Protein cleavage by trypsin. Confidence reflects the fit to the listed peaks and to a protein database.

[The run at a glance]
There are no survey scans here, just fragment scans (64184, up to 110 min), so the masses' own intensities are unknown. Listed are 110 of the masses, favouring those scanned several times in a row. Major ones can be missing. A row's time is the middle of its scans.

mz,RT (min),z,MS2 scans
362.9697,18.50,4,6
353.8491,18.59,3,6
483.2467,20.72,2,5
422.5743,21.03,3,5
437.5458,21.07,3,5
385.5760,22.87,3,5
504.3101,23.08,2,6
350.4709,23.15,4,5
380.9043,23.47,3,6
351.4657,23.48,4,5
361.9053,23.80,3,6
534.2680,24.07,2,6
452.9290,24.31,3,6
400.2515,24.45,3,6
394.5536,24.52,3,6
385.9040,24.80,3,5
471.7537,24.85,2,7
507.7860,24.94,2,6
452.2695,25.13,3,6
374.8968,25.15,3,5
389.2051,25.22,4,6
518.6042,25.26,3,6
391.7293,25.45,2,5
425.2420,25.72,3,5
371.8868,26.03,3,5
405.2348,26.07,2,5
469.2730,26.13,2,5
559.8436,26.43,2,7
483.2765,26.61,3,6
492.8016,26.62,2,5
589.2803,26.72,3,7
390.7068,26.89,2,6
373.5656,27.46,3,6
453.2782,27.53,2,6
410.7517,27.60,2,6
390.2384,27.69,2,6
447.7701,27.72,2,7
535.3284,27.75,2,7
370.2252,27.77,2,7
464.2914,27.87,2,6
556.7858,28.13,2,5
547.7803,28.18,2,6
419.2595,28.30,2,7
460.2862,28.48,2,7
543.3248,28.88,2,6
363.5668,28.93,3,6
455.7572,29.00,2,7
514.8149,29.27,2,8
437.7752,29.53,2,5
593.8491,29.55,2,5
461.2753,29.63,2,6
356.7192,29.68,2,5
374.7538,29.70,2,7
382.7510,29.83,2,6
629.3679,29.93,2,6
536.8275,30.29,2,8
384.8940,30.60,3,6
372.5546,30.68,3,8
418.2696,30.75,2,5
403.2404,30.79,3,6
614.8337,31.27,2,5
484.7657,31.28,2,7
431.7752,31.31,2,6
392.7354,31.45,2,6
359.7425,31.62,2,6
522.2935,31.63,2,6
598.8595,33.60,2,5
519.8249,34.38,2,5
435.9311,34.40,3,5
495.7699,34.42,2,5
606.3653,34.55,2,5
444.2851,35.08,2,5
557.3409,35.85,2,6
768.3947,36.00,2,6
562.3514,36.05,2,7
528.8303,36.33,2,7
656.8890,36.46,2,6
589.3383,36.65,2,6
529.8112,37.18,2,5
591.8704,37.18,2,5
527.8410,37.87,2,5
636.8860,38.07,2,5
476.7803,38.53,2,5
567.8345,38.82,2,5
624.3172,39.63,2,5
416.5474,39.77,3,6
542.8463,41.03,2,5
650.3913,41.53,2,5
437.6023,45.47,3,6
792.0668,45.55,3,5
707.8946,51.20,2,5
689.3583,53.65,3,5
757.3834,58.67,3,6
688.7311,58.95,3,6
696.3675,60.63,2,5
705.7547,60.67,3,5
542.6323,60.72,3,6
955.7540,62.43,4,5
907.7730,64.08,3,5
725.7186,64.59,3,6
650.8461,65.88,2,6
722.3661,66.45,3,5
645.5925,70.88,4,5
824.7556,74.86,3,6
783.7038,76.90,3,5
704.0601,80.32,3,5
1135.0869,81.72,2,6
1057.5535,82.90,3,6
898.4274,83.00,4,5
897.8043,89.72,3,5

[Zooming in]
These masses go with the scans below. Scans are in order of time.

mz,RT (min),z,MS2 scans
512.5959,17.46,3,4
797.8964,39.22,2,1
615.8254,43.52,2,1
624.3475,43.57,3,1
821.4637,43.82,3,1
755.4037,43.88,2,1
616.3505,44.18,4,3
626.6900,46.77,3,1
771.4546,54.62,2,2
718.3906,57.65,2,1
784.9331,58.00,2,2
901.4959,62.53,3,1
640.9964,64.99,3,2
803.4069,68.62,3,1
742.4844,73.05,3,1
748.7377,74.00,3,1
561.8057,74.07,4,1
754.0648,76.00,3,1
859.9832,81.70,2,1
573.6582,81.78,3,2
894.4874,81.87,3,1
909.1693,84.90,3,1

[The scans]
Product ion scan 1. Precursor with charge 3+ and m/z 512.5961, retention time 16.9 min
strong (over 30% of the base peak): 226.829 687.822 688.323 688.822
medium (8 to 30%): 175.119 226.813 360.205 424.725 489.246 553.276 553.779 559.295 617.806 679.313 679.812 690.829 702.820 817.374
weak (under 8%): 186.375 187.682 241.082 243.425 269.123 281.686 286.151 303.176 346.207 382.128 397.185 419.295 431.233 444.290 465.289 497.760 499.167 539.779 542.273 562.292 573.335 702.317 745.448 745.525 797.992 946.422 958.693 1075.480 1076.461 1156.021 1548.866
Peptide matches:
* [TMTpro]-REEEEQQQR: 0.99
What each peak is: y1 (175.119), y2-17 (286.151), y2 (303.176), b3^2+ (360.205), b4^2+ (424.725), y3 (431.233), b5^2+ (489.246), y4-17 (542.273), b6^2+ (553.276), b6^2+ M+1 (553.779), y4 (559.295), b2-17 (573.335), y6 (817.374), y7 (946.422)

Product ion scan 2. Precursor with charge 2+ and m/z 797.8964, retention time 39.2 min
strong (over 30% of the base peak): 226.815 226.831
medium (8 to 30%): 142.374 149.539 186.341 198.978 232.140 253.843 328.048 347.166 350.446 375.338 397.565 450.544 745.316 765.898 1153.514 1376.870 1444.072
Peptide matches: unidentified

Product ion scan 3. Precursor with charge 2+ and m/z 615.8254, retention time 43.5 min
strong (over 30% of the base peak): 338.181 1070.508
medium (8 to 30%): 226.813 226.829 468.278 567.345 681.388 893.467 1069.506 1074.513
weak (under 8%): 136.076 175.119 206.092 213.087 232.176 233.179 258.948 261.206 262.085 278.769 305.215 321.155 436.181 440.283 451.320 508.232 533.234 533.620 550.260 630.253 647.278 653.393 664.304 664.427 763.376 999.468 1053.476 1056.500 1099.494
Peptide matches:
* [TMTpro]-YVNPDYR: 0.98
What each peak is: imm. Y (136.076), y1 (175.119), int PD (213.087), whole tag (305.215), y2-17 (321.155), y2 (338.181), y3-17 (436.181), a1 (440.283), b1 (468.278), y4-17 (533.234), y4 (550.260), b2 (567.345), y5-17 (647.278), a3 (653.393), y5 (664.304), b3 (681.388), y6 (763.376), b5 (893.467)

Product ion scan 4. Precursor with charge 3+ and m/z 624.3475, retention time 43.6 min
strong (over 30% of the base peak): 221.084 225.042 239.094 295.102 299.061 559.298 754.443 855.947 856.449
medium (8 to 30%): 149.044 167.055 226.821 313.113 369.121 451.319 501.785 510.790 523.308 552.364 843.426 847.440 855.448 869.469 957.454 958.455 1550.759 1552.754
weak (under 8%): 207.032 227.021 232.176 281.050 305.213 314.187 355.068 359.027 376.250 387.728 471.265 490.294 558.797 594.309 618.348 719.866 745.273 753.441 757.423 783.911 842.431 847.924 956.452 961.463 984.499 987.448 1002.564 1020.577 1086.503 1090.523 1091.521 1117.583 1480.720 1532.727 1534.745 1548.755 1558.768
Peptide matches:
* [TMTpro]-ANQRLDN[Deamidated]MATK[TMTpro]: 0.99
What each peak is: whole tag (305.213), b1 (376.250), b4^2+ (387.728), y1 (451.319), b2 (490.294), b6^2+ (501.785), y2 (552.364), b7^2+ (559.298), b3 (618.348), y4 (754.443), b4-17 (757.423), y5 (869.469), y6 (984.499), b6 (1002.564), b7 (1117.583)

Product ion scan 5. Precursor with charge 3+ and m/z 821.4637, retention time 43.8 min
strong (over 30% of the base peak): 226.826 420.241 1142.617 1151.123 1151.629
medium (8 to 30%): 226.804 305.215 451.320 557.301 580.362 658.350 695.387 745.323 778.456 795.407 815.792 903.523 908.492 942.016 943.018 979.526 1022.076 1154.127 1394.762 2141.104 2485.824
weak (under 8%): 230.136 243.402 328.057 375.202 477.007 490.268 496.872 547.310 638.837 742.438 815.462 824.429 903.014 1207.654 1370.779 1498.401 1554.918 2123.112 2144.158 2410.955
Peptide matches:
* [TMTpro]-DHTHLALNK[TMTpro]EDEK[TMTpro]: 0.99
What each peak is: whole tag (305.215), b1 (420.241), y1 (451.320), b6^2+ (490.268), b2 (557.301), y2 (580.362), b3 (658.350), y3 (695.387), y7^2+ (742.438), b4 (795.407), parent-18^3+ (815.462), parent-17^3+ (815.792), y4 (824.429), y10^2+ (903.014), b5 (908.492), b11^2+ (942.016), b6 (979.526), y12^2+ (1022.076), y6 (1370.779)

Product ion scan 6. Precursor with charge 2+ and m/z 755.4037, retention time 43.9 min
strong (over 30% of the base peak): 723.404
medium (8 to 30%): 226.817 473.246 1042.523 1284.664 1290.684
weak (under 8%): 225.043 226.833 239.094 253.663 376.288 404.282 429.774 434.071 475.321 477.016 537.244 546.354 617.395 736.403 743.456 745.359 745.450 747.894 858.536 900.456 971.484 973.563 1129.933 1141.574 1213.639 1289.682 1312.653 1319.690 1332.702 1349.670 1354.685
Peptide matches:
* [TMTpro]-VAAAQLDQSM[Oxidation]R: 0.90
What each peak is: a1 (376.288), b1 (404.282), y4-64 (473.246), b2 (475.321), y4 (537.244), b3 (546.354), b4 (617.395), parent-64^2+ (723.404), b5 (745.450), b6 (858.536), y8-64 (900.456), y9-64 (971.484), b7 (973.563), y10-64 (1042.523)

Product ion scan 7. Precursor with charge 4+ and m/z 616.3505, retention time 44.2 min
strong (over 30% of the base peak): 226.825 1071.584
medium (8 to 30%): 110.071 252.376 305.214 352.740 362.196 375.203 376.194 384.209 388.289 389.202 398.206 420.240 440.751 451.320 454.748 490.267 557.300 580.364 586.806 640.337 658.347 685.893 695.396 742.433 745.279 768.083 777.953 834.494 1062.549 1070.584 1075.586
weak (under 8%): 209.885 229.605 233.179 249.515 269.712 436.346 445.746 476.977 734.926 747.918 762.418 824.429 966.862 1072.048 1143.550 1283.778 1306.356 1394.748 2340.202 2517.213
Same neutral mass as scan 5, at another charge and at about the same time. Recurring here: that scan's b1, b2, b3, b6^2+, y1, y2, y4 and y7^2+.
Peptide matches:
* [TMTpro]-DHTHLALNK[TMTpro]EDEK[TMTpro]: 0.99
What each peak is: imm. H (110.071), whole tag (305.214), b4-18^2+ (389.202), b4^2+ (398.206), b1 (420.240), b5-18^2+ (445.746), y1 (451.320), b5^2+ (454.748), b6^2+ (490.267), b2 (557.300), y2 (580.364), b3-18 (640.337), b3 (658.347), y6^2+ (685.893), y7^2+ (742.433), y8^2+ (777.953), y4 (824.429), y9^2+ (834.494)

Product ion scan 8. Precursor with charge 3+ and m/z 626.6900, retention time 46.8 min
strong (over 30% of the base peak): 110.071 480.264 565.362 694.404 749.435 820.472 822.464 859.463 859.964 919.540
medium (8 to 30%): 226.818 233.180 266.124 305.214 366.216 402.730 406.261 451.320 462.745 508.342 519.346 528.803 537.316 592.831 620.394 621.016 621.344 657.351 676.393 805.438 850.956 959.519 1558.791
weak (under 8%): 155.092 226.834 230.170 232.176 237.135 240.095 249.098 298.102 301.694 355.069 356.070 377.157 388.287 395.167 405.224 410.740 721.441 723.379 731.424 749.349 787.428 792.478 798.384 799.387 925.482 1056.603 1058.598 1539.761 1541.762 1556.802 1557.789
Peptide matches:
* [TMTpro]-TITEAVHQEGGK[TMTpro]: 0.99
What each peak is: imm. H (110.071), int VH (237.135), int HQ (266.124), whole tag (305.214), int HQE-18 (377.157), int HQE (395.167), y5-18^2+ (402.730), b1 (406.261), y1 (451.320), y6^2+ (480.264), y2 (508.342), b2 (519.346), b7^2+ (528.803), y3 (565.362), b8^2+ (592.831), b3 (620.394), parent-17^3+ (621.016), b9^2+ (657.351), y4-18 (676.393), y4 (694.404), a4 (721.441), b4-18 (731.424), b4 (749.435), a5 (792.478), y5-17 (805.438), b5 (820.472), y5 (822.464), b6 (919.540), y6 (959.519), b7 (1056.603), y7 (1058.598)

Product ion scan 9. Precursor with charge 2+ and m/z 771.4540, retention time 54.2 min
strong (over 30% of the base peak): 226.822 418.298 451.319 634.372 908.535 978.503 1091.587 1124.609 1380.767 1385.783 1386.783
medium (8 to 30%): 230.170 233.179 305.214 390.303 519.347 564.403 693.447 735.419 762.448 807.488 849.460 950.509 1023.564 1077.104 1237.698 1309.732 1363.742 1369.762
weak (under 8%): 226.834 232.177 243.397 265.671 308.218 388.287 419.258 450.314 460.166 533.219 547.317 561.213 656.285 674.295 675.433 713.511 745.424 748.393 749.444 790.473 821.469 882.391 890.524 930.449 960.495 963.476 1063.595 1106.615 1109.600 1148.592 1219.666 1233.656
Peptide matches:
* [TMTpro]-ITDTNEIK[TMTpro]: 0.99
What each peak is: whole tag (305.214), a1 (390.303), b1 (418.298), y1 (451.319), int DTNE (460.166), b2 (519.347), y2 (564.403), b3 (634.372), y3-18 (675.433), y3 (693.447), b4 (735.419), parent-18^2+ (762.448), y4 (807.488), a5 (821.469), b5 (849.460), y5-18 (890.524), y5 (908.535), a6 (950.509), b6-18 (960.495), b6 (978.503), y6 (1023.564), a7 (1063.595), b7 (1091.587), y7 (1124.609)

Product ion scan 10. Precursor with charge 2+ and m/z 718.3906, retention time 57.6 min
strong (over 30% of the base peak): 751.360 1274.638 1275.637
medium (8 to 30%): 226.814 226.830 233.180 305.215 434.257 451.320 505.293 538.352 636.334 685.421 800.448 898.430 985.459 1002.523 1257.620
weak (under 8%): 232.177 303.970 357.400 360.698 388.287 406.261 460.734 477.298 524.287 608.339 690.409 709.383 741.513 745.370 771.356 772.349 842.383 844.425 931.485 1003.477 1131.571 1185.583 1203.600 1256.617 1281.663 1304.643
Peptide matches:
* [TMTpro]-EAMDFSK[TMTpro]: 0.99
What each peak is: whole tag (305.215), a1 (406.261), b1 (434.257), y1 (451.320), a2 (477.298), b2 (505.293), y2 (538.352), a3 (608.339), b3 (636.334), y3 (685.421), parent-18^2+ (709.383), b4 (751.360), y4 (800.448), b5 (898.430), y5 (931.485), b6 (985.459), y6 (1002.523)

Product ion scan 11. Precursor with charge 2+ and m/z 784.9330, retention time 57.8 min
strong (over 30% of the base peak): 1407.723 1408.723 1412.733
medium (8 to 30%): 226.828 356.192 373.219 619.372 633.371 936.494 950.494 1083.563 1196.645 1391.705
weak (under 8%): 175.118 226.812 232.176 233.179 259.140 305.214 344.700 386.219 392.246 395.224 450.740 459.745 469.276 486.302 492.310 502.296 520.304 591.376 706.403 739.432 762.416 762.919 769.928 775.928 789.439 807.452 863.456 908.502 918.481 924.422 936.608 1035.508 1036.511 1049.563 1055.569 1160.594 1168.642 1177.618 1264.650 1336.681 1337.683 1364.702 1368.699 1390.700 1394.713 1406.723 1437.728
Peptide matches:
* [TMTpro]-SQVSTEFIPTR: 0.99
What each peak is: y1 (175.118), y2-17 (259.140), whole tag (305.214), y3-17 (356.192), y3 (373.219), b1 (392.246), y4-17 (469.276), y4 (486.302), a2 (492.310), b2-18 (502.296), b2 (520.304), a3 (591.376), b3 (619.372), y5 (633.371), b4 (706.403), y6 (762.416), parent-18^2+ (775.928), b5-18 (789.439), b5 (807.452), y7 (863.456), a6 (908.502), b6-18 (918.481), b6 (936.494), y8 (950.494), y9 (1049.563), a7 (1055.569), b7 (1083.563), y10-17 (1160.594), y10 (1177.618), b8 (1196.645)

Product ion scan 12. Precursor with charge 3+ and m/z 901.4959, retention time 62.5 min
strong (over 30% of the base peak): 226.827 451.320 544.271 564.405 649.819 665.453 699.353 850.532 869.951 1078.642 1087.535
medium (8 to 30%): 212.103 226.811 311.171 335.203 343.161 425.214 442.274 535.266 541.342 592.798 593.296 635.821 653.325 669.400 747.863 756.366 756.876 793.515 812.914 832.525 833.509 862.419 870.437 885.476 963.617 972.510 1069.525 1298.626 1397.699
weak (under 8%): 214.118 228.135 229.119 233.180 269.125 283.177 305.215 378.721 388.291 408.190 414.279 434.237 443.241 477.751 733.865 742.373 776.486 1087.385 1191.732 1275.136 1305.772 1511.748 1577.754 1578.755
Peptide matches:
* [TMTpro]-HVQSESDPNVNIDIGQTIK[TMTpro]: 0.90
What each peak is: int PN (212.103), int NV (214.118), int VQ (228.135), int ID (229.119), whole tag (305.215), int PNV (311.171), b3^2+ (335.203), int NID (343.161), b4^2+ (378.721), a1 (414.279), int PNVN (425.214), b5-18^2+ (434.237), b1 (442.274), b5^2+ (443.241), y1 (451.320), b6-18^2+ (477.751), b7-18^2+ (535.266), b2 (541.342), b7^2+ (544.271), y2 (564.405), b8^2+ (592.798), b8^2+ M+1 (593.296), b9^2+ (649.819), int PNVNID (653.325), y3 (665.453), b3 (669.400), b10^2+ (699.353), b11-17^2+ (747.863), y4-17 (776.486), y4 (793.515), b12^2+ (812.914), y5-18 (832.525), y5-17 (833.509), y5 (850.532), b13^2+ (870.437), b5 (885.476), y6 (963.617), b6 (972.510), b7-18 (1069.525), y7 (1078.642), b7 (1087.535), y8 (1191.732), b9 (1298.626), y9 (1305.772), b10 (1397.699), b11 (1511.748)

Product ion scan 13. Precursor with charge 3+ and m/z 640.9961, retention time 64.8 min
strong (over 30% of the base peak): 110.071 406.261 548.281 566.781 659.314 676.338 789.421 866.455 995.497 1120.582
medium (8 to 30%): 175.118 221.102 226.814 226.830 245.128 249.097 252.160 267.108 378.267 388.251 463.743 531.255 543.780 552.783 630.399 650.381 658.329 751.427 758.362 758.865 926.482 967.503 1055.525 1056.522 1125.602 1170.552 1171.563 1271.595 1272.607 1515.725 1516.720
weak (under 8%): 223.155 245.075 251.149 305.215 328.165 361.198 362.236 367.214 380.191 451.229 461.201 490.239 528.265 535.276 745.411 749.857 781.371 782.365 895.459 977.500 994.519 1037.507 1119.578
Peptide matches:
* [TMTpro]-TPFTDEHLQPFER: 0.99
What each peak is: imm. H (110.071), y1 (175.118), int HL-28 (223.155), int DE (245.075), int PF (245.128), int EH-18 (249.097), int HL (251.149), int EH (267.108), whole tag (305.215), a1 (378.267), int EHL (380.191), b1 (406.261), y3 (451.229), int PFTD (461.201), y7^2+ (463.743), y8^2+ (528.265), y4-17 (531.255), y4 (548.281), b7^2+ (566.781), b3 (650.381), y5-18 (658.329), y5-17 (659.314), y5 (676.338), b4 (751.427), y12^2+ (758.362), y12^2+ M+1 (758.865), y6 (789.421), b5 (866.455), y7 (926.482), a6 (967.503), b6 (995.497), y8-18 (1037.507), y8 (1055.525), y8 M+1 (1056.522), y9 (1170.552), y9 M+1 (1171.563), y10 (1271.595), y10 M+1 (1272.607), y12 (1515.725)

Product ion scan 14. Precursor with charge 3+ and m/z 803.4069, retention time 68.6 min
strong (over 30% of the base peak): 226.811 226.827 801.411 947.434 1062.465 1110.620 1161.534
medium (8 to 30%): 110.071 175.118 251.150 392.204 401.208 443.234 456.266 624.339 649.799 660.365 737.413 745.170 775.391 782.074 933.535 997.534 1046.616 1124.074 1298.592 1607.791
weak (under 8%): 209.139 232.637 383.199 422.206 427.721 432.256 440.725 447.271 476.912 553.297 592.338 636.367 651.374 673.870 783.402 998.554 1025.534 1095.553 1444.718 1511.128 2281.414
Peptide matches:
* [TMTpro]-M[Oxidation]TFTPVLHVN[Deamidated]GDDVESAVR: 0.99
What each peak is: imm. H (110.071), y1 (175.118), int LH (251.150), y4 (432.256), int PVLH (447.271), b2 (553.297), b8^2+ (624.339), b3-64 (636.367), y12^2+ (649.799), y6 (660.365), b9^2+ (673.870), b4-64 (737.413), y7 (775.391), parent-64^3+ (782.074), b4-18 (783.402), b4 (801.411), b6-64 (933.535), y9 (947.434), b6 (997.534), b7-64 (1046.616), y10 (1062.465), b7 (1110.620), y11 (1161.534), y12 (1298.592), y15 (1607.791)

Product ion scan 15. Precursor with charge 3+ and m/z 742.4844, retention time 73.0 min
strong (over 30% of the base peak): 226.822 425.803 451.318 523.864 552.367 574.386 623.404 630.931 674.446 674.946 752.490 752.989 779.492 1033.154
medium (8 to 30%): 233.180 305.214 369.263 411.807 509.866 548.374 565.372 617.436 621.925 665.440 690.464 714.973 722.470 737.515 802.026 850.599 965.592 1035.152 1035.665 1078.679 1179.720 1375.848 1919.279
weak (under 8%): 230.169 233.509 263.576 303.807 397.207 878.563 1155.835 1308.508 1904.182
Peptide matches:
* [TMTpro]-K[TMTpro]IPVTISVGVATK[TMTpro]: 0.99
What each peak is: whole tag (305.214), b1^2+ (369.263), b2^2+ (425.803), y1 (451.318), b4^2+ (523.864), y2 (552.367), b5^2+ (574.386), b6-18^2+ (621.925), y3 (623.404), b6^2+ (630.931), b7-18^2+ (665.440), b7^2+ (674.446), b7^2+ M+1 (674.946), b8-18^2+ (714.973), y4 (722.470), b1 (737.515), b9^2+ (752.490), b9^2+ M+1 (752.989), y5 (779.492), b10^2+ (802.026), b2 (850.599), y6 (878.563), y7 (965.592), y8 (1078.679), y9 (1179.720), y11 (1375.848)

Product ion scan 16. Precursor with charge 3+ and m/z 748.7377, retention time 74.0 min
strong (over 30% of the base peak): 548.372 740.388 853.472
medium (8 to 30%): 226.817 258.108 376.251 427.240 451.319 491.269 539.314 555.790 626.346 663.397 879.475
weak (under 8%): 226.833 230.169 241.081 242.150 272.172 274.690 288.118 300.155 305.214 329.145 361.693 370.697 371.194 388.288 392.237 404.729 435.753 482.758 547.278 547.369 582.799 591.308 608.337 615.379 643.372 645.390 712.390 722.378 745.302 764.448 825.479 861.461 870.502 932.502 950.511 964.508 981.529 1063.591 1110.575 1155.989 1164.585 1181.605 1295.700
Peptide matches:
* [TMTpro]-AYSNLQEALADTDPK[TMTpro]: 0.99
What each peak is: int LQ (242.150), int QE (258.108), y2^2+ (274.690), int ADT (288.118), int LAD (300.155), whole tag (305.214), int QEA (329.145), int LQE (371.194), b1 (376.251), y1 (451.319), b2 (539.314), y2 (548.372), b3-18 (608.337), b3 (626.346), y3-18 (645.390), y3 (663.397), a4 (712.390), b4-18 (722.378), b4 (740.388), y4 (764.448), a5 (825.479), b5 (853.472), y5-18 (861.461), y5 (879.475), y6-18 (932.502), y6 (950.511), b6-17 (964.508), b6 (981.529), y7 (1063.591), b7 (1110.575), b8-17 (1164.585), b8 (1181.605)

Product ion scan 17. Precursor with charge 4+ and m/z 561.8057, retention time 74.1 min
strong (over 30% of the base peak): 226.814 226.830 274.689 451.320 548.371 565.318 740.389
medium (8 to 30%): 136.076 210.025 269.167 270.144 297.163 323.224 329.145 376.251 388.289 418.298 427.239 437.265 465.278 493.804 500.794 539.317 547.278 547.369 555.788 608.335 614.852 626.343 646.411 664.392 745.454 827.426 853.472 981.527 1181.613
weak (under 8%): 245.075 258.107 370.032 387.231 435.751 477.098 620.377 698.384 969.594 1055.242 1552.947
The same neutral mass as scan 16, at another charge and at about the same time. The peaks in common include scan 16's b3, b4, b5, b6, b8, y1, y2 and y2^2+.
Peptide matches:
* [TMTpro]-AYSNLQEALADTDPK[TMTpro]: 0.99
What each peak is: imm. Y (136.076), int QE (258.107), y2^2+ (274.689), int QEA (329.145), b1 (376.251), y1 (451.320), b2 (539.317), y2 (548.371), b3-18 (608.335), b3 (626.343), b4 (740.389), b5 (853.472), b6 (981.527), b8 (1181.613)

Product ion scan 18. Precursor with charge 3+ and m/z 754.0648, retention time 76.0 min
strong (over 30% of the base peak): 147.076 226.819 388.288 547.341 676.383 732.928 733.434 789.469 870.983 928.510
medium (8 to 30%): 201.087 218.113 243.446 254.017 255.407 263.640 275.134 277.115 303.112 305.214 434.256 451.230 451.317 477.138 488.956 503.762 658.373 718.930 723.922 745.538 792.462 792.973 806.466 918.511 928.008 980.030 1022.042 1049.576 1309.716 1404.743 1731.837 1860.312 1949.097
Peptide matches:
* [TMTpro]-EIELENK[TMTpro]FENMGAQ: 0.99
What each peak is: y1 (147.076), y2-17 (201.087), y2 (218.113), y3 (275.134), int NMG (303.112), whole tag (305.214), b1 (434.256), b2 (547.341), b3-18 (658.373), b3 (676.383), b7-18^2+ (723.922), b7^2+ (732.928), b7^2+ M+1 (733.434), b4 (789.469), b8^2+ (806.466), b9^2+ (870.983), b5 (918.511), b10^2+ (928.008), b10^2+ M+1 (928.510), b12^2+ (1022.042)

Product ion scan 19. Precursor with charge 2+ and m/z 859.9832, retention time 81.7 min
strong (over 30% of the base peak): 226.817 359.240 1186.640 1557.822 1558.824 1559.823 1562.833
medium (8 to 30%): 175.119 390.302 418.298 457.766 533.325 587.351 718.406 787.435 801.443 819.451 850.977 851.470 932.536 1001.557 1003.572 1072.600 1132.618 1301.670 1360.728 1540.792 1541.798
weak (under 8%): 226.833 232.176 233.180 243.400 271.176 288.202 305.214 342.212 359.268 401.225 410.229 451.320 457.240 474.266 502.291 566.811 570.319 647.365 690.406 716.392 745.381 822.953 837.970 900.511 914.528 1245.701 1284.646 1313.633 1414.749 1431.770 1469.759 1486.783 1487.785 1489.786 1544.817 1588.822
Peptide matches:
* [TMTpro]-IDNATLAELDALR: 0.99
What each peak is: y1 (175.119), y2-17 (271.176), y2 (288.202), whole tag (305.214), y3-17 (342.212), y3 (359.240), a1 (390.302), b1 (418.298), y4-17 (457.240), y4 (474.266), b2 (533.325), y5-17 (570.319), y5 (587.351), b3 (647.365), a4 (690.406), y6 (716.392), b4 (718.406), y7 (787.435), b5-18 (801.443), b5 (819.451), parent-18^2+ (850.977), parent-17^2+ (851.470), y8 (900.511), b6-18 (914.528), b6 (932.536), y9 (1001.557), b7 (1003.572), y10 (1072.600), b8 (1132.618), y11 (1186.640), b9 (1245.701), y12-17 (1284.646), y12 (1301.670), b10 (1360.728), b11 (1431.770)

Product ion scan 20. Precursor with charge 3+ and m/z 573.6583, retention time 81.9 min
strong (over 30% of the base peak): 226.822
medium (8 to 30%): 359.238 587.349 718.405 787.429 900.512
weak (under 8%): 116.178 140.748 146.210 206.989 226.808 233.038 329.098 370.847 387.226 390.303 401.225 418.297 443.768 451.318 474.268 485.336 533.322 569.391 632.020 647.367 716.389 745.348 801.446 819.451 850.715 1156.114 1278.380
The same neutral mass as scan 19, in a different charge state and at about the same time. Recurring here: that scan's b4, b5, y3, y4, y5, y6, y7 and y8.
Peptide matches:
* [TMTpro]-IDNATLAELDALR: 0.99
What each peak is: y3 (359.238), a1 (390.303), b1 (418.297), y4 (474.268), b2 (533.322), y5 (587.349), b3 (647.367), y6 (716.389), b4 (718.405), y7 (787.429), b5-18 (801.446), b5 (819.451), y8 (900.512)

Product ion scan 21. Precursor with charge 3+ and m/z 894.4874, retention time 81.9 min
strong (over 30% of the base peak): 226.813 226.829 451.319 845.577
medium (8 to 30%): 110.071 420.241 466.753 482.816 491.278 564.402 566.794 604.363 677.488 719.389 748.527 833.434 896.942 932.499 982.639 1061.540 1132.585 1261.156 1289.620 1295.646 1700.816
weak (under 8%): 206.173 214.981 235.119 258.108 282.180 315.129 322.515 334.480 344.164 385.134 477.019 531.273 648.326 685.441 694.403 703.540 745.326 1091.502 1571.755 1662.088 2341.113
Peptide matches:
* [TMTpro]-DAIN[Deamidated]NVEAYFEQHPALLK[TMTpro]: 0.98
What each peak is: imm. H (110.071), int HP (235.119), int EQ (258.108), int PAL (282.180), b1 (420.241), y1 (451.319), b2 (491.278), y2 (564.402), b3 (604.363), y3 (677.488), b4 (719.389), y4 (748.527), b5 (833.434), y5 (845.577), b6 (932.499), y6 (982.639), b7 (1061.540), b8 (1132.585), b9 (1295.646), b11 (1571.755)

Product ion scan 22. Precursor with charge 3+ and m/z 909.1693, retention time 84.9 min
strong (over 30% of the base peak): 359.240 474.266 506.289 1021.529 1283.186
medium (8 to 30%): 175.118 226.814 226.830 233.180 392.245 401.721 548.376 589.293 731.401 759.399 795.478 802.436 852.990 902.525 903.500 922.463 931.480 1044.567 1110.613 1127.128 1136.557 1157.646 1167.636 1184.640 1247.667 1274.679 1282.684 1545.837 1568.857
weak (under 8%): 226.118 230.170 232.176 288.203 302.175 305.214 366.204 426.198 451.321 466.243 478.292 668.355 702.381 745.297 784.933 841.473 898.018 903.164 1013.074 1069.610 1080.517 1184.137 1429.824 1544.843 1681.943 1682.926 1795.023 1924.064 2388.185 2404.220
Peptide matches:
* [TMTpro]-SNPQAELIK[TMTpro]DVYGIDDALR: 0.99
What each peak is: y1 (175.118), int PQ (226.118), y2 (288.203), whole tag (305.214), y3 (359.240), b1 (392.245), int PQAE (426.198), y4 (474.266), a2 (478.292), b2 (506.289), y5 (589.293), y6 (702.381), b4 (731.401), y7 (759.399), y11^2+ (784.933), b9^2+ (795.478), b5 (802.436), y12^2+ (841.473), b10^2+ (852.990), y13^2+ (898.018), b11^2+ (902.525), parent-18^3+ (903.164), parent-17^3+ (903.500), y8 (922.463), b6 (931.480), y9 (1021.529), b7 (1044.567), y17^2+ (1110.613), y10 (1136.557), b8 (1157.646), y18^2+ (1167.636), b16^2+ (1184.137), b16^2+ M+1 (1184.640), y11 (1568.857), y12 (1681.943), y13 (1795.023), y14 (1924.064)

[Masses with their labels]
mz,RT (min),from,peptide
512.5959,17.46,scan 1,[TMTpro]-REEEEQQQR
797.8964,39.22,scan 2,unknown
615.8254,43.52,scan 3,[TMTpro]-YVNPDYR
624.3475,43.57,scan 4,[TMTpro]-ANQRLDN[Deamidated]MATK[TMTpro]
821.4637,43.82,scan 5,[TMTpro]-DHTHLALNK[TMTpro]EDEK[TMTpro]
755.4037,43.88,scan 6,[TMTpro]-VAAAQLDQSM[Oxidation]R
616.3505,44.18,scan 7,[TMTpro]-DHTHLALNK[TMTpro]EDEK[TMTpro]
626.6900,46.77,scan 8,[TMTpro]-TITEAVHQEGGK[TMTpro]
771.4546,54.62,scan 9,[TMTpro]-ITDTNEIK[TMTpro]
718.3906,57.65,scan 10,[TMTpro]-EAMDFSK[TMTpro]
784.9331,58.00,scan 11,[TMTpro]-SQVSTEFIPTR
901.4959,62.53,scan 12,[TMTpro]-HVQSESDPNVNIDIGQTIK[TMTpro]
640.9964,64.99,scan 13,[TMTpro]-TPFTDEHLQPFER
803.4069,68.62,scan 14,[TMTpro]-M[Oxidation]TFTPVLHVN[Deamidated]GDDVESAVR
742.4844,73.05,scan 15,[TMTpro]-K[TMTpro]IPVTISVGVATK[TMTpro]
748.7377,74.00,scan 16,[TMTpro]-AYSNLQEALADTDPK[TMTpro]
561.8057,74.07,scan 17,[TMTpro]-AYSNLQEALADTDPK[TMTpro]
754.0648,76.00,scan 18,[TMTpro]-EIELENK[TMTpro]FENMGAQ
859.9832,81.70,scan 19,[TMTpro]-IDNATLAELDALR
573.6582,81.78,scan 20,[TMTpro]-IDNATLAELDALR
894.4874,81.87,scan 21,[TMTpro]-DAIN[Deamidated]NVEAYFEQHPALLK[TMTpro]
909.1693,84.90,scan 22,[TMTpro]-SNPQAELIK[TMTpro]DVYGIDDALR